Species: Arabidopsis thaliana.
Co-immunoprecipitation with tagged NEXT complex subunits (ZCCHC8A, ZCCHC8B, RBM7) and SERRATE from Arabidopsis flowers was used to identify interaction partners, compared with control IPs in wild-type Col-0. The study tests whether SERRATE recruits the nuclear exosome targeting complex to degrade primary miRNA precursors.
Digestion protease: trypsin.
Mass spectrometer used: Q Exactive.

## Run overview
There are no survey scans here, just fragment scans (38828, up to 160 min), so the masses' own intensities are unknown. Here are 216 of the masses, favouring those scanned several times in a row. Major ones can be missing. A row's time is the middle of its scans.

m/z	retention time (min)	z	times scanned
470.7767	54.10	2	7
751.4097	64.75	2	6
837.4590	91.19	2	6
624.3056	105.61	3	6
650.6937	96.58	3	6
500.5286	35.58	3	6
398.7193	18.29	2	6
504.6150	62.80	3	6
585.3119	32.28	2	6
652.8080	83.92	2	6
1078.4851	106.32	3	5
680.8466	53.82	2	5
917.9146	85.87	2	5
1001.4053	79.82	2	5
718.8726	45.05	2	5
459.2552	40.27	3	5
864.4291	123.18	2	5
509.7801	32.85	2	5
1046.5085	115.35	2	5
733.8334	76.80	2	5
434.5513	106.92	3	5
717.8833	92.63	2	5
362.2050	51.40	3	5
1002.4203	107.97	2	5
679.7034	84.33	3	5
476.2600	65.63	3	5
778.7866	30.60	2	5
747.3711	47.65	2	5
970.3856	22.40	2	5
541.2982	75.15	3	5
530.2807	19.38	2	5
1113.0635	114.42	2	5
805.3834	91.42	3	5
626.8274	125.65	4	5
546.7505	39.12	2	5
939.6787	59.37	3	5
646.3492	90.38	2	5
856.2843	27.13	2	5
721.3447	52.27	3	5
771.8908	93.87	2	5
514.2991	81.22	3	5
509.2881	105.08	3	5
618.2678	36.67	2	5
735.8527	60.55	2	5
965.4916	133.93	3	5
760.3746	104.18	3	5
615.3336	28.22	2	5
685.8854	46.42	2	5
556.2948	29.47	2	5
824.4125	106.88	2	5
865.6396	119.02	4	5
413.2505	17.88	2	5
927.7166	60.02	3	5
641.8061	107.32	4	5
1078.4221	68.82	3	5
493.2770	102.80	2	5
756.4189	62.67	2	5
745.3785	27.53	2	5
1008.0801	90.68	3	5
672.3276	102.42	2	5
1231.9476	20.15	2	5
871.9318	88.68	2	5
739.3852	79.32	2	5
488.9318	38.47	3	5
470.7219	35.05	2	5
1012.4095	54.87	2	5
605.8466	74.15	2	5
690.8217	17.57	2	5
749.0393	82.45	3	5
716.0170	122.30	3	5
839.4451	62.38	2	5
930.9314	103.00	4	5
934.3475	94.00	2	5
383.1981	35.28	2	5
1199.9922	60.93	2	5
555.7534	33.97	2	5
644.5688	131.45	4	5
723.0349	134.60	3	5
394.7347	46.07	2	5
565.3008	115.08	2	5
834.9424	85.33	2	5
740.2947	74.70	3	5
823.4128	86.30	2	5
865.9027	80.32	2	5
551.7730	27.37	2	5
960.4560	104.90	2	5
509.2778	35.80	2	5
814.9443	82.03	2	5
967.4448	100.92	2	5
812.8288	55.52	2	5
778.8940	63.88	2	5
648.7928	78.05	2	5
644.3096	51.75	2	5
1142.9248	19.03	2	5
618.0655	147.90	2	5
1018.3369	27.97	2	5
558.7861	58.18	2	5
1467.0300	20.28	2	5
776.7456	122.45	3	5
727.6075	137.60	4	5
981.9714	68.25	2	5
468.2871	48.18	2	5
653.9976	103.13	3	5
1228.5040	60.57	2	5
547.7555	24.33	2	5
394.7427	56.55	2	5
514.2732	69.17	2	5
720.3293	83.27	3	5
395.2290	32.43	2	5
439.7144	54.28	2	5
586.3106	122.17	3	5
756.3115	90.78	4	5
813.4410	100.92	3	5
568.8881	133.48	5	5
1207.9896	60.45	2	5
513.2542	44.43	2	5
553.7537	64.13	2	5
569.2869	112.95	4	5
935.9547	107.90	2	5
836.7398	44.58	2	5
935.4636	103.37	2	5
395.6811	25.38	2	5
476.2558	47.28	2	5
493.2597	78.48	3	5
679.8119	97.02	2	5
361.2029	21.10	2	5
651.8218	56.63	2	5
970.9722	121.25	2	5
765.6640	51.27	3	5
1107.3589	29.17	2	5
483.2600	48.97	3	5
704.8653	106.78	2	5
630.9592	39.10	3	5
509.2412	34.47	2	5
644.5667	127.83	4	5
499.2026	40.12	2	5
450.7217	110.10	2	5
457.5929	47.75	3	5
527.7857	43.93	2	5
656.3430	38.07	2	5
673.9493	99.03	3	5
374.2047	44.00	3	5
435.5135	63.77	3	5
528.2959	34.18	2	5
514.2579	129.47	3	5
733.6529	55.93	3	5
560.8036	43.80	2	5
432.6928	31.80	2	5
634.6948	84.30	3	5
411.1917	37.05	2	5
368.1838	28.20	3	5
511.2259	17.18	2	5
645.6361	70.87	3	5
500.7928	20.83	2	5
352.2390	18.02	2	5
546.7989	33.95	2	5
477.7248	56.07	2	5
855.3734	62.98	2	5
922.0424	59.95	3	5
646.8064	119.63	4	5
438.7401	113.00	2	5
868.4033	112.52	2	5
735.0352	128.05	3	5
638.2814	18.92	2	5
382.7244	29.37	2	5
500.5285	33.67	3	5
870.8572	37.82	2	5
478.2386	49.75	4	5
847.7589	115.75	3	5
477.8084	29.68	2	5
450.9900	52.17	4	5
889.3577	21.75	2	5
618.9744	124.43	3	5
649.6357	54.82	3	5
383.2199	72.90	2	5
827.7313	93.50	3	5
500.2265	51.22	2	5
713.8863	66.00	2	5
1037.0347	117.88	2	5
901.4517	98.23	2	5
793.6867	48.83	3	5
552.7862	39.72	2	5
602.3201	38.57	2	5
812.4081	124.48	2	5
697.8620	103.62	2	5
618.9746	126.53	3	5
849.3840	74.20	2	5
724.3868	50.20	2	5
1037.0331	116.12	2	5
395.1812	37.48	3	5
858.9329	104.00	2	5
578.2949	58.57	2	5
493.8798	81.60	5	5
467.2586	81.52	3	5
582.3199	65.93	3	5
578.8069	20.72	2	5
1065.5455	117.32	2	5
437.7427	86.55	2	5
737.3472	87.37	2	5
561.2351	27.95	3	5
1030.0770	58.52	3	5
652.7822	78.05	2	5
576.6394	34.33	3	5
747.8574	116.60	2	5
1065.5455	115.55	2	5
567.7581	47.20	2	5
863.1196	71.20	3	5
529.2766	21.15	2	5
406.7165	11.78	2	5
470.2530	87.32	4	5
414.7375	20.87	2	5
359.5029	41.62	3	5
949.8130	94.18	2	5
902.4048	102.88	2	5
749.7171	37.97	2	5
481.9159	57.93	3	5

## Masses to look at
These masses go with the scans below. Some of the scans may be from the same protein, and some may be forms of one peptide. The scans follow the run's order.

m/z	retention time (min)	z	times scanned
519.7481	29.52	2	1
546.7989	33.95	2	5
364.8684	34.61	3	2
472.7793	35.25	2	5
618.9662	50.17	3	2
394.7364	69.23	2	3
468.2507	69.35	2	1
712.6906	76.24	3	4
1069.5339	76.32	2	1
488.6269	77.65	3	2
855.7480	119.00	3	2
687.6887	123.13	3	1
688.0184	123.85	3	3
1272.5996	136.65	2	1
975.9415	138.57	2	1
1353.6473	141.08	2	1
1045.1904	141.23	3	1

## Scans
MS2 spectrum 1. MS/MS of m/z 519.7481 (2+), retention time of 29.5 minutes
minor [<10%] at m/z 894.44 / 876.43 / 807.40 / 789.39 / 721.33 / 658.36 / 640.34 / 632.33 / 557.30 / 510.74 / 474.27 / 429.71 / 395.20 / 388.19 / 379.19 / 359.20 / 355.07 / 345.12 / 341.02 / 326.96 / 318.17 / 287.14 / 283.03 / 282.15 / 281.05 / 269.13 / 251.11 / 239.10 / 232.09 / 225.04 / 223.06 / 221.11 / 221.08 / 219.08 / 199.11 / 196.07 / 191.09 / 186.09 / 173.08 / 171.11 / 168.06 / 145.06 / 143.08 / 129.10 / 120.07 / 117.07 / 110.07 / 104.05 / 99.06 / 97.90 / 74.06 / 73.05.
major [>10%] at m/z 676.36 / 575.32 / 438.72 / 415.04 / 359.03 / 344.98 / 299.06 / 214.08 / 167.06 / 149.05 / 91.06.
Best candidate: GSSMTTRPTT - 0.99
Peak labels: immonium T (74.06), immonium M (104.05), a2 (117.07), y1 (120.07), b2 (145.06), b3-H2O (214.08), y2 (221.11), b3 (232.09), y3 (318.17), b4-H2O (345.12), internal-TTR (359.20), y7-H2O^2 (395.20), y8-H2O^2 (438.72), y4 (474.27), precursor-H2O^2 (510.74), y5-H2O (557.30), y5 (575.32), y6-H2O (658.36), y6 (676.36), b7 (721.33), y7-H2O (789.39), y7 (807.40), y8-H2O (876.43), y8 (894.44)

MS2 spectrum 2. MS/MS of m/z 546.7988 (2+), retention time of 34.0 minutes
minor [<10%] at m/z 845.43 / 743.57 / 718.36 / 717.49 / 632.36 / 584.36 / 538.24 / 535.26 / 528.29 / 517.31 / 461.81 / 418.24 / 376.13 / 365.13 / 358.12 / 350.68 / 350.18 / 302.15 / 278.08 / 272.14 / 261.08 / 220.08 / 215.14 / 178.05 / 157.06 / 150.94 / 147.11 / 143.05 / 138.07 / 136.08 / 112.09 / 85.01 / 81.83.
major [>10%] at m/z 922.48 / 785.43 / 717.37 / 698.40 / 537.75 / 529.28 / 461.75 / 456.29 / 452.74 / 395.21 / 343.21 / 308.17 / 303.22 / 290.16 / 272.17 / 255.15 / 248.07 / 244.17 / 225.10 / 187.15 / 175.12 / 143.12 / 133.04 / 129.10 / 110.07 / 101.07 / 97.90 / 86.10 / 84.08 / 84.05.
Best candidate: GLHSNQIAPR - 0.99
Peak labels: immonium Q-NH3 (84.05), immonium L/I (86.10), immonium Q (101.07), immonium H (110.07), immonium R-NH3 (112.09), a2 (143.12), y1 (175.12), internal-HS (225.10), y2-NH3 (255.15), y2 (272.17), b3-H2O (290.16), b3 (308.17), y3 (343.21), b4 (395.21), y8-H2O^2 (452.74), y4 (456.29), y8^2 (461.75), y5 (584.36), y6 (698.40), y7 (785.43), y8 (922.48)

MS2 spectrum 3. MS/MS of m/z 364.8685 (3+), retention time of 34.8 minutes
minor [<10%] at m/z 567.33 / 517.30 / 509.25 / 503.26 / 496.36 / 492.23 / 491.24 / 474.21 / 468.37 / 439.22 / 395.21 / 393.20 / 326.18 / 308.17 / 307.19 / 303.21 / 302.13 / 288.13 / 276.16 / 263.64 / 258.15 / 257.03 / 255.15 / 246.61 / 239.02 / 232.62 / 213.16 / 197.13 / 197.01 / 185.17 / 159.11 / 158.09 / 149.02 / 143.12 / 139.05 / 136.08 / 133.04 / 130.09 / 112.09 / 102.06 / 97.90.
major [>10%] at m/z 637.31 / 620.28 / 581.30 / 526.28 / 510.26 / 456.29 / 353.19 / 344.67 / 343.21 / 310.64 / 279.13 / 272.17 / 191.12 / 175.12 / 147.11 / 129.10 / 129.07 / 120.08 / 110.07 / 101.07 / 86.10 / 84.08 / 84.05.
The same neutral mass as scan 2, in a different charge state. The peaks in common include that scan's b3, b4, y1, y2, y3 and y4.
Best candidate: GLHSNQIAPR - 0.99
Peak labels: immonium Q-NH3 (84.05), immonium L/I (86.10), immonium Q (101.07), immonium H (110.07), immonium R-NH3 (112.09), a2 (143.12), y1-NH3 (158.09), y1 (175.12), b5-NH3^2 (246.61), y2-NH3 (255.15), y2 (272.17), b3 (308.17), b6-NH3^2 (310.64), y3-NH3 (326.18), y3 (343.21), b4 (395.21), y4 (456.29), b5-H2O (491.24), b5 (509.25), y5-NH3 (567.33), b6-NH3 (620.28), b6 (637.31)

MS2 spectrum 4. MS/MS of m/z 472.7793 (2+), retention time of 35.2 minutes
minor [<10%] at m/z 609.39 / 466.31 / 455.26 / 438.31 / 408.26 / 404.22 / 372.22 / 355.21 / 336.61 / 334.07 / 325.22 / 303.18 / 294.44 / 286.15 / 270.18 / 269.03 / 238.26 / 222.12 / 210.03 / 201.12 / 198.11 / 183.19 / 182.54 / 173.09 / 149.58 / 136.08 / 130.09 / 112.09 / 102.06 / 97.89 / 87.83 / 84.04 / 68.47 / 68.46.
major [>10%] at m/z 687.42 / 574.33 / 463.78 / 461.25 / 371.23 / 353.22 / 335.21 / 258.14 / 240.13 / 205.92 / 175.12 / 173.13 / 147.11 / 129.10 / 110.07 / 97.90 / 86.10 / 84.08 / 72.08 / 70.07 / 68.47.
Best candidate: EKLLGTGAR - 0.99
Peak labels: immonium E-H2O (84.04), immonium K-NH3 (84.08), immonium L/I (86.10), a1 (102.06), immonium R-NH3 (112.09), y1 (175.12), y5-H2O^2 (222.12), b2-H2O (240.13), b2 (258.14), y3-NH3 (286.15), y3 (303.18), y7-H2O^2 (335.21), b3-H2O (353.22), b3 (371.23), y4 (404.22), y8^2 (408.26), y5 (461.25), precursor-H2O^2 (463.78), b4-H2O (466.31), y6 (574.33), y7 (687.42)

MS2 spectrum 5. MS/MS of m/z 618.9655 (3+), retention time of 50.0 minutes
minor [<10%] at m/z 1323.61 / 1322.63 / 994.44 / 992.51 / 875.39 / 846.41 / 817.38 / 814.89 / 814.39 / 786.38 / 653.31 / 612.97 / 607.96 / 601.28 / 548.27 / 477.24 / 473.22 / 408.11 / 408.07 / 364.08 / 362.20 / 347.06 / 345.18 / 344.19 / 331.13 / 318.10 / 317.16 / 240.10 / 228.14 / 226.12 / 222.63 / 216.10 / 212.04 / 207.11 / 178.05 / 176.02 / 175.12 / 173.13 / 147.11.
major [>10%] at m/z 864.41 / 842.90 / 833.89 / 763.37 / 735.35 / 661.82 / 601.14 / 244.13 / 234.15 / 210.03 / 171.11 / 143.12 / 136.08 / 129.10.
Best candidate: GLGGTFSNEKTNTADQSK - 0.99
Peak labels: y1-H2O (129.10), a2 (143.12), y1 (147.11), b2 (171.11), internal-TN (216.10), b3 (228.14), y2 (234.15), internal-SNE (331.13), y3-H2O (344.19), y3-NH3 (345.18), y3 (362.20), y4 (477.24), y5 (548.27), precursor-H2O^3 (612.97), y12-NH3^2 (653.31), y12^2 (661.82), y13^2 (735.35), y7 (763.37), y15^2 (814.39), y15^2 M+1 (814.89), y16-H2O^2 (833.89), y16^2 (842.90), y8-H2O (846.41), y8 (864.41), y9 (992.51), y12 (1322.63)

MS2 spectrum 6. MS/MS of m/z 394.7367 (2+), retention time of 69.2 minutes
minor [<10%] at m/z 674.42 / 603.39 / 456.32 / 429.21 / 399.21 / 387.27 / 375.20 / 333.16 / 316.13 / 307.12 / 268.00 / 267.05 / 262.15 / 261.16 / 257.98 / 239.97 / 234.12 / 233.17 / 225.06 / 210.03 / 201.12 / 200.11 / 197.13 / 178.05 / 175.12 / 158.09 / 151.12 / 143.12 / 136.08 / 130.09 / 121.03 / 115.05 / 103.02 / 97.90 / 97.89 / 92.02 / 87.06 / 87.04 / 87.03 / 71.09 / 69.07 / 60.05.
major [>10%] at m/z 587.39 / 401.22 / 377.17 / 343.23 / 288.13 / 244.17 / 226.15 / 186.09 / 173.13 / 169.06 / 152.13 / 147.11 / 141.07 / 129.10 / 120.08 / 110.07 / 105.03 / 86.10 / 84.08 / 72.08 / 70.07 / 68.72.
Best candidate: ANFLVPK - 0.98
Peak labels: immonium P (70.07), immonium V (72.08), immonium K-NH3 (84.08), immonium L/I (86.10), immonium N (87.06), immonium F (120.08), y1-H2O (129.10), y1-NH3 (130.09), y1 (147.11), a2 (158.09), b2-NH3 (169.06), b2 (186.09), internal-VP (197.13), y2-H2O (226.15), internal-FL-CO (233.17), y2 (244.17), internal-FL (261.16), b3-NH3 (316.13), b3 (333.16), y3 (343.23), internal-NFL (375.20), b4-NH3 (429.21), y4 (456.32), y5 (603.39)

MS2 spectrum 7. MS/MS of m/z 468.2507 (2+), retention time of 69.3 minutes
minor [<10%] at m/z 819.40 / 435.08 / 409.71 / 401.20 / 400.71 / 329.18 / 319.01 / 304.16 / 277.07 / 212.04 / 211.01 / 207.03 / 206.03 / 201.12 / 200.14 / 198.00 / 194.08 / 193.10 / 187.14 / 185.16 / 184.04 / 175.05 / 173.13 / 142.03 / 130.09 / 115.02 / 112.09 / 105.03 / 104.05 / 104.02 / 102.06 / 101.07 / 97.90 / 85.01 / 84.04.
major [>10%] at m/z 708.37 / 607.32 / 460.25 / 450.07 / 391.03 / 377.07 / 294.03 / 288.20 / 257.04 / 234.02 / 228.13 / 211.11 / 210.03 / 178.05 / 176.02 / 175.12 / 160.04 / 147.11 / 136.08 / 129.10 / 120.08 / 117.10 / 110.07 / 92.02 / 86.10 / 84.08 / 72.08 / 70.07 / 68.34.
Best candidate: VQTFGDLR - 0.98
Peak labels: immonium V (72.08), immonium Q-NH3 (84.04), immonium L/I (86.10), immonium Q (101.07), immonium R-NH3 (112.09), immonium F (120.08), y1 (175.12), a2 (200.14), b2-NH3 (211.11), b2 (228.13), y2 (288.20), y5^2 (304.16), b3 (329.18), y7-H2O^2 (409.71), y4 (460.25), y5 (607.32), y6 (708.37), y7-NH3 (819.40)

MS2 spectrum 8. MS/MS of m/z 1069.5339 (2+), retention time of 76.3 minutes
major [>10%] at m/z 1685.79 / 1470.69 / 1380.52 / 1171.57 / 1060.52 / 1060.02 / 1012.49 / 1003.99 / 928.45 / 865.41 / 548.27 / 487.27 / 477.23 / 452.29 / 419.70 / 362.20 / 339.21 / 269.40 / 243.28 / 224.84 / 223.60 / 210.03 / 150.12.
Best candidate: LPAGLGGTFSN(+0.98)EKTNTADQSK as its M+1 isotope - 0.50 / LPAGLGGTFSNEKTNTADQSK as its M+2 isotope - 0.25 / LPAGLGGTFSNEKTN(+0.98)TADQSK as its M+1 isotope - 0.15
Either deamidation, or the instrument picked a heavier isotope.
Peak labels (first sequence): b4 (339.21), y3 (362.20), b5 (452.29), y4 (477.23), y5 (548.27), y18^2 (928.45), y20-NH3^2 (1003.99), y20^2 (1012.49), precursor-H2O^2 (1060.02), precursor-NH3^2 (1060.52), y13 (1470.69), y16 (1685.79)

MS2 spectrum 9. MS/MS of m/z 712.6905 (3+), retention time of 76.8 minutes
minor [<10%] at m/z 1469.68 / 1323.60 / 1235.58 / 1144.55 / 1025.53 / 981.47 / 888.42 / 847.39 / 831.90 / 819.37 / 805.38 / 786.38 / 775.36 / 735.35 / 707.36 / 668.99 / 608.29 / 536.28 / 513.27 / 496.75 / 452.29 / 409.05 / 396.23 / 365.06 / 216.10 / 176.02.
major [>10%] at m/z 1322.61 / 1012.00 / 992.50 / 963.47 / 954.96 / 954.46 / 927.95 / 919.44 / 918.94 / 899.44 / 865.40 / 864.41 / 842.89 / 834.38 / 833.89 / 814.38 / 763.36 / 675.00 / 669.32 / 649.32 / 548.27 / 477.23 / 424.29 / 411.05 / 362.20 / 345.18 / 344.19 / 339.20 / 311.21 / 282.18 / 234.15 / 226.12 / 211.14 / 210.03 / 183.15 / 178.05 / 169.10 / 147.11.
Against scan 5, this peptide measures about 281.17 Da heavier. The peaks in common include that scan's y5, y7, y8, y9, y12, y13^2, y15^2 and y16^2. Shifted by that mass: scan 5's b2 to 452.29 (b5 here).
Best candidate: LPAGLGGTFSNEKTNTADQSK - 0.99
Peak labels: y1 (147.11), internal-PA (169.10), a2 (183.15), b2 (211.14), internal-TN (216.10), internal-PAG (226.12), y2 (234.15), b3 (282.18), a4 (311.21), b4 (339.20), y3-H2O (344.19), y3-NH3 (345.18), y3 (362.20), internal-PAGLG (396.23), a5 (424.29), b5 (452.29), y4 (477.23), y9^2 (496.75), y5 (548.27), y6 (649.32), y20^3 (675.00), y13^2 (735.35), y7 (763.36), y15-H2O^2 (805.38), y15^2 (814.38), y16-H2O^2 (833.89), y16-NH3^2 (834.38), y16^2 (842.89), y8 (864.41), y17^2 (899.44), y18-H2O^2 (918.94), y18-NH3^2 (919.44), y18^2 (927.95), y19-H2O^2 (954.46), y19-NH3^2 (954.96), y19^2 (963.47), y9 (992.50), y20^2 (1012.00), b12 (1144.55), y11 (1235.58), y12 (1322.61), y13 (1469.68)

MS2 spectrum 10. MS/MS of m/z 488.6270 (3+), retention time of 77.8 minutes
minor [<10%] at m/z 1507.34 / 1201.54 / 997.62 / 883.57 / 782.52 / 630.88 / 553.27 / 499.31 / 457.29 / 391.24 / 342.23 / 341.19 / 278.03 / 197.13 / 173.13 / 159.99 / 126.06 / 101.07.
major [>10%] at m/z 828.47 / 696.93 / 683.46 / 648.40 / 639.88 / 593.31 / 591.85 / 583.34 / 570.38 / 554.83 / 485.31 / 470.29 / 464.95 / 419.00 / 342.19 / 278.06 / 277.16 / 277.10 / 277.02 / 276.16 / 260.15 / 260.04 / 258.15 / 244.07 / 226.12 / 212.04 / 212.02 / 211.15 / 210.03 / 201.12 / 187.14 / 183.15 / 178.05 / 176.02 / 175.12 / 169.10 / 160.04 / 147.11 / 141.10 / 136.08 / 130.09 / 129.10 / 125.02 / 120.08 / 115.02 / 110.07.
Best candidate: APLGQNTVLLRGPK - 0.99
Peak labels: immonium Q (101.07), y1-H2O (129.10), y1-NH3 (130.09), a2 (141.10), y1 (147.11), b2 (169.10), y6^2 (342.23), y4 (457.29), y13^3 (464.95), y9^2 (499.31), y10-NH3^2 (554.83), y5 (570.38), y11-NH3^2 (583.34), y11^2 (591.85), y12-NH3^2 (639.88), y12^2 (648.40), y6 (683.46), y13^2 (696.93), y7 (782.52), y9 (997.62)

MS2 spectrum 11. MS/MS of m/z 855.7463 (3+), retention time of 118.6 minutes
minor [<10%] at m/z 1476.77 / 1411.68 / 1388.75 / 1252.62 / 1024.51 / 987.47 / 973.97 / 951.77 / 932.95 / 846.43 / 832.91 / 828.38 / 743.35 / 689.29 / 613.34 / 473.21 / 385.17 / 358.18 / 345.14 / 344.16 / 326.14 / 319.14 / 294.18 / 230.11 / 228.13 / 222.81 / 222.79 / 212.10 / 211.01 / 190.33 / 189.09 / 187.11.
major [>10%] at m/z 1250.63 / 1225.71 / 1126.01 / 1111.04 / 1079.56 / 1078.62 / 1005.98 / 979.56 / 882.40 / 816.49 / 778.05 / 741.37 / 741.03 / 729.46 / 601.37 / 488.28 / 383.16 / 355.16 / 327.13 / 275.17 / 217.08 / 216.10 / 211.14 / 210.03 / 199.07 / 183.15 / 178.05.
Best candidate: no reliable match

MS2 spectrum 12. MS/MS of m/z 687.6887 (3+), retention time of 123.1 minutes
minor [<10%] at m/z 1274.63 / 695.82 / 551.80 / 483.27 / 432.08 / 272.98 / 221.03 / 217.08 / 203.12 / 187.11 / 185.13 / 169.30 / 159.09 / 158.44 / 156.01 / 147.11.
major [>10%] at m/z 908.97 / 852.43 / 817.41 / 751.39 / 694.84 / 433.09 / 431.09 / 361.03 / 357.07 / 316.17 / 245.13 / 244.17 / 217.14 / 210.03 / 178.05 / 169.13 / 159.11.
Best candidate: LMIAMLNGDERFVEPTPK - 0.90
Peak labels: y1 (147.11), a2 (217.14), y2 (244.17), b2 (245.13), internal-MIA (316.17), y9^2 (551.80), y12^2 (694.84), y13^2 (751.39), y15^2 (852.43), y16^2 (908.97), y11 (1274.63)

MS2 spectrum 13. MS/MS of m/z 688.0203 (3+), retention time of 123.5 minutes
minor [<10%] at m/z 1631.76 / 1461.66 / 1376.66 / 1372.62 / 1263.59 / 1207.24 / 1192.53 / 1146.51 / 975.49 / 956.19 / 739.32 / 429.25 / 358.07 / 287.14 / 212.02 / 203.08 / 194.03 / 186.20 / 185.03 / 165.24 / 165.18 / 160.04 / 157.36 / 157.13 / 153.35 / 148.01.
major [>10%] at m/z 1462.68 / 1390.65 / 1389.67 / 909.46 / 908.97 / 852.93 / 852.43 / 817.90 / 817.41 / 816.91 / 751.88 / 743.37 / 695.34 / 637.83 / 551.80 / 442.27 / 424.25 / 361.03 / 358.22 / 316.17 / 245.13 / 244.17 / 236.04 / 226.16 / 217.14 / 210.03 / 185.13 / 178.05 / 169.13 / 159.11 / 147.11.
Compared with scan 12, this peptide measures about 0.99 Da heavier. The peaks in common include scan 12's b2, y1, y2 and y9^2. Moved by the same mass, divided by the ion's charge: that scan's y12^2 to 695.34, y13^2 to 751.88, y15^2 to 852.93, y16^2 to 909.46.
Best candidate: LMIAMLN(+0.98)GDERFVEPTPK - 0.99
Peak labels: y1 (147.11), internal-IA-CO (157.13), internal-IA (185.13), internal-AM (203.08), a2 (217.14), y2-H2O (226.16), y2 (244.17), b2 (245.13), internal-MIA (316.17), b3 (358.22), y4-H2O (424.25), b4 (429.25), y4 (442.27), y9^2 (551.80), y11^2 (637.83), y12^2 (695.34), y13-NH3^2 (743.37), y13^2 (751.88), y15^2 (852.93), y16^2 (909.46), y12 (1389.67)

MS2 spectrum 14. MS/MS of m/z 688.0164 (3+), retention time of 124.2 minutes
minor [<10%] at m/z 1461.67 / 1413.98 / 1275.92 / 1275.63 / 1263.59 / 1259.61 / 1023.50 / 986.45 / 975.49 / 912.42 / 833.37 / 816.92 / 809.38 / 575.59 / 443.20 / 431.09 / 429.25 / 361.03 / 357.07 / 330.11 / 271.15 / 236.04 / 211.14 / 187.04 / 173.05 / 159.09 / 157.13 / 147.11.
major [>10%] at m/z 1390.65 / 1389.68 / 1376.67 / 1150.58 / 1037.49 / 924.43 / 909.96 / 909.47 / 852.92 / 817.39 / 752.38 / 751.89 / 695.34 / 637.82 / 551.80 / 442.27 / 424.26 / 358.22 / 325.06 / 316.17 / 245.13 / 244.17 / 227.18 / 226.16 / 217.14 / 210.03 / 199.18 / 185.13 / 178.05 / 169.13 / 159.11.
Same precursor as scan 13. Shared peaks include scan 13's y4, y9^2, y11^2, y12, y12^2, y13^2, y15^2 and y16^2.
Best candidate: LMIAMLN(+0.98)GDERFVEPTPK - 0.98
Peak labels: y1 (147.11), internal-IA-CO (157.13), internal-IA (185.13), a2 (217.14), y2-H2O (226.16), y2 (244.17), b2 (245.13), internal-MIA (316.17), b3 (358.22), y4-H2O (424.26), b4 (429.25), y4 (442.27), y9^2 (551.80), y11^2 (637.82), y12^2 (695.34), y13^2 (751.89), y13^2 M+1 (752.38), y14^2 (817.39), y15^2 (852.92), y16^2 (909.47), y12 (1389.68)

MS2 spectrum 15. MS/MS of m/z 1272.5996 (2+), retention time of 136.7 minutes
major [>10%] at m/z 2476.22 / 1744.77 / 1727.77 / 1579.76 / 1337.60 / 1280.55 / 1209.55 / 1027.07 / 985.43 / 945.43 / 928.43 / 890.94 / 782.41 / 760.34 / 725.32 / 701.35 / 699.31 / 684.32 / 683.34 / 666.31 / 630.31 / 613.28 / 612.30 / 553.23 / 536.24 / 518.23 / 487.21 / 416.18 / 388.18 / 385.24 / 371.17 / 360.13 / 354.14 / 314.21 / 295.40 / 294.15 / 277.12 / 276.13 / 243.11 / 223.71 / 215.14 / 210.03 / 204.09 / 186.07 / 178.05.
Best candidate: TLVSNDVAPSNWQFGQTYQGGQF - 0.50 / TLVSNDAVPSNWQFGQTYQGGQF - 0.35
The peaks leave doubt about the order of one residue pair.
Peak labels (first sequence): b2 (215.14), internal-QGG (243.11), y2-H2O (276.13), y2-NH3 (277.12), y2 (294.15), b3 (314.21), internal-QGGQ (371.17), internal-VSND (416.18), y5 (536.24), b6-H2O (612.30), b6-NH3 (613.28), b6 (630.31), y6 (699.31), internal-PSNWQF (760.34), b8-H2O (782.41), y8 (928.43), y9 (985.43), y15-NH3 (1727.77), y15 (1744.77)

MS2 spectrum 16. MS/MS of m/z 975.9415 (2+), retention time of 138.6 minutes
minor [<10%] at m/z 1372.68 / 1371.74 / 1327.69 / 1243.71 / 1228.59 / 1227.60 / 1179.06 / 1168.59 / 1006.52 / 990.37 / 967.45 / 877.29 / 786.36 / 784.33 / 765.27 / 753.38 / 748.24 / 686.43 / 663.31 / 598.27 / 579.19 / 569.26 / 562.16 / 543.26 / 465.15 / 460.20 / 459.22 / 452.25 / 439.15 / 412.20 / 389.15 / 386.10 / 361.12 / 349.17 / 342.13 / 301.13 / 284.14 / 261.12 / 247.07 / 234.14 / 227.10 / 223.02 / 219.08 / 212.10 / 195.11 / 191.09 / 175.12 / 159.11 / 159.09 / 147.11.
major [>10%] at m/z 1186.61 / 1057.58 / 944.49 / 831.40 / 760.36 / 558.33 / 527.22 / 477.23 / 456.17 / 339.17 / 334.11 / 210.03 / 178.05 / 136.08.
Best candidate: SMDMNWEILAPWQDSK - 0.99
Peak labels: y1 (147.11), immonium W (159.09), a2 (191.09), b2 (219.08), y2 (234.14), internal-MD (247.07), internal-PW (284.14), internal-NW (301.13), b3 (334.11), y3 (349.17), internal-DMN (361.12), internal-PWQ (412.20), y4-H2O (459.22), y4-NH3 (460.20), b4 (465.15), y4 (477.23), internal-PWQD (527.22), internal-NWEI (543.26), b5-NH3 (562.16), b5 (579.19), y5 (663.31), b6-NH3 (748.24), y6 (760.36), b6 (765.27), y7 (831.40), b7-NH3 (877.29), y8 (944.49), b8-NH3 (990.37), y9 (1057.58), y10-H2O (1168.59), y10 (1186.61), y11 (1372.68)

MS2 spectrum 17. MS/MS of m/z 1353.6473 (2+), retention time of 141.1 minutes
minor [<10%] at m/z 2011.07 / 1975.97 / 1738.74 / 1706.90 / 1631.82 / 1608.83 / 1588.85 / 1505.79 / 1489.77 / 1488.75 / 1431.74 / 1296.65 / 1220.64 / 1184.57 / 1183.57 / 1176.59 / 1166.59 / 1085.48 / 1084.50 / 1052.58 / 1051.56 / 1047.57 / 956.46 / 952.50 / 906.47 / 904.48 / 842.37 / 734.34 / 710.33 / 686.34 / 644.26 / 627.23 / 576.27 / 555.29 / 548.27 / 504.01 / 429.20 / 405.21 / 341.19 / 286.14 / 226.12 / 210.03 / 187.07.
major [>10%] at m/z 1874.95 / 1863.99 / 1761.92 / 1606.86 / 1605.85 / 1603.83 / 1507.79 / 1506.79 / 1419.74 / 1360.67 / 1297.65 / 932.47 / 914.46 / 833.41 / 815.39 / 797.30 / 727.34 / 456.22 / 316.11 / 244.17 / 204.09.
Best candidate: N(+0.98)GLDNESTPSSPSPGAFGAMANFLVPK - 0.85
Peak labels: internal-PGA (226.12), y2 (244.17), b3 (286.14), b6-NH3 (627.23), b6 (644.26), y10 (1047.57), y14 (1419.74), y15-H2O (1488.75), y15-NH3 (1489.77), y15 (1506.79), y15 M+1 (1507.79), y16 (1603.83), y19 (1874.95)

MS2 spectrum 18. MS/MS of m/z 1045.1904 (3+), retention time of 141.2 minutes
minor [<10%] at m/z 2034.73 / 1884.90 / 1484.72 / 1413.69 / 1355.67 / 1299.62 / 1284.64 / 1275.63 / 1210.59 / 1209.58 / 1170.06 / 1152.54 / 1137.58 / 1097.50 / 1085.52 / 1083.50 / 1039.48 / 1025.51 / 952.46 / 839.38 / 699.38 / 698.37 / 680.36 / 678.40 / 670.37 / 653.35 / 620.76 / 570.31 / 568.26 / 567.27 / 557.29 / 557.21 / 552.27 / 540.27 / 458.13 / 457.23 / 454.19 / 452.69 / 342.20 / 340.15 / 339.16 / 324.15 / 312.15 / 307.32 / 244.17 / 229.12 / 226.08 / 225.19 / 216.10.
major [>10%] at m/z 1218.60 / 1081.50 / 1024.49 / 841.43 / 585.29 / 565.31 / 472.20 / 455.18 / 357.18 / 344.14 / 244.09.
Best candidate: QDLDLLPPEIDSAELEAFLGC(+57.02)ELPSHPK - 0.99
Peak labels: a2 (216.10), b2-H2O (226.08), internal-DL (229.12), b2 (244.09), y2 (244.17), internal-PPE (324.15), b3-H2O (339.16), b3-NH3 (340.15), internal-LDL (342.20), internal-DLD (344.14), b3 (357.18), b4-H2O (454.19), b4-NH3 (455.18), internal-DLDL (457.23), b4 (472.20), internal-PPEID (552.27), y5 (565.31), b5-H2O (567.27), b5-NH3 (568.26), b5 (585.29), a6 (670.37), y6 (678.40), b6-H2O (680.36), b6 (698.37), y9 (1024.49), y21^2 (1170.06), y22-H2O^2 (1209.58), y22^2 (1218.60), y11 (1284.64), y12 (1355.67), y13 (1484.72), y17 (1884.90)

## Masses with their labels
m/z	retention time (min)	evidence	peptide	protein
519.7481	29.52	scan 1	GSSMTTRPTT	SPP
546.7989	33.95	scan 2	GLHSNQIAPR	SPP
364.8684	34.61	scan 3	GLHSNQIAPR	SPP
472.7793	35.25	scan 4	EKLLGTGAR	SPP
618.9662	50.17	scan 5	GLGGTFSNEKTNTADQSK	SPP
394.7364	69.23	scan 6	ANFLVPK	SPP
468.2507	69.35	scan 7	VQTFGDLR	SPP
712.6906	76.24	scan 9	LPAGLGGTFSNEKTNTADQSK	SPP
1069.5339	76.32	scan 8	LPAGLGGTFSN(+0.98)EKTNTADQSK as its M+1 isotope (uncertain)	SPP
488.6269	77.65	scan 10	APLGQNTVLLRGPK	RPL18B (or a close relative)
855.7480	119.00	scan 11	unassigned	-
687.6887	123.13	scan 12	LMIAMLNGDERFVEPTPK	SPP
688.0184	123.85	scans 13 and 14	LMIAMLN(+0.98)GDERFVEPTPK	SPP
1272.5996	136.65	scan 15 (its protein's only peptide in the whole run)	TLVSNDVAPSNWQFGQTYQGGQF (uncertain)	EXPA8, if the peptide is right (rests on one peptide)
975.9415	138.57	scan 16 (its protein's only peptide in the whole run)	SMDMNWEILAPWQDSK	soluble epoxide hydrolase (A0A7G2ERS0) (rests on one peptide)
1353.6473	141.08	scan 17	N(+0.98)GLDNESTPSSPSPGAFGAMANFLVPK	SPP
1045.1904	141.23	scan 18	QDLDLLPPEIDSAELEAFLGC(+57.02)ELPSHPK	SPP

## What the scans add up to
- Scans 1, 2, 3, 4, 5, 6, 7, 8, 9, 12, 13, 14, 17 and 18: 10 peptides of Stromal processing peptidase, chloroplastic (SPP, Q9FIH8). These scans cover residues 167-194, 254-262, 404-451, 504-511, 907-924, 1138-1147 and 1256-1265 of its 1265 residues.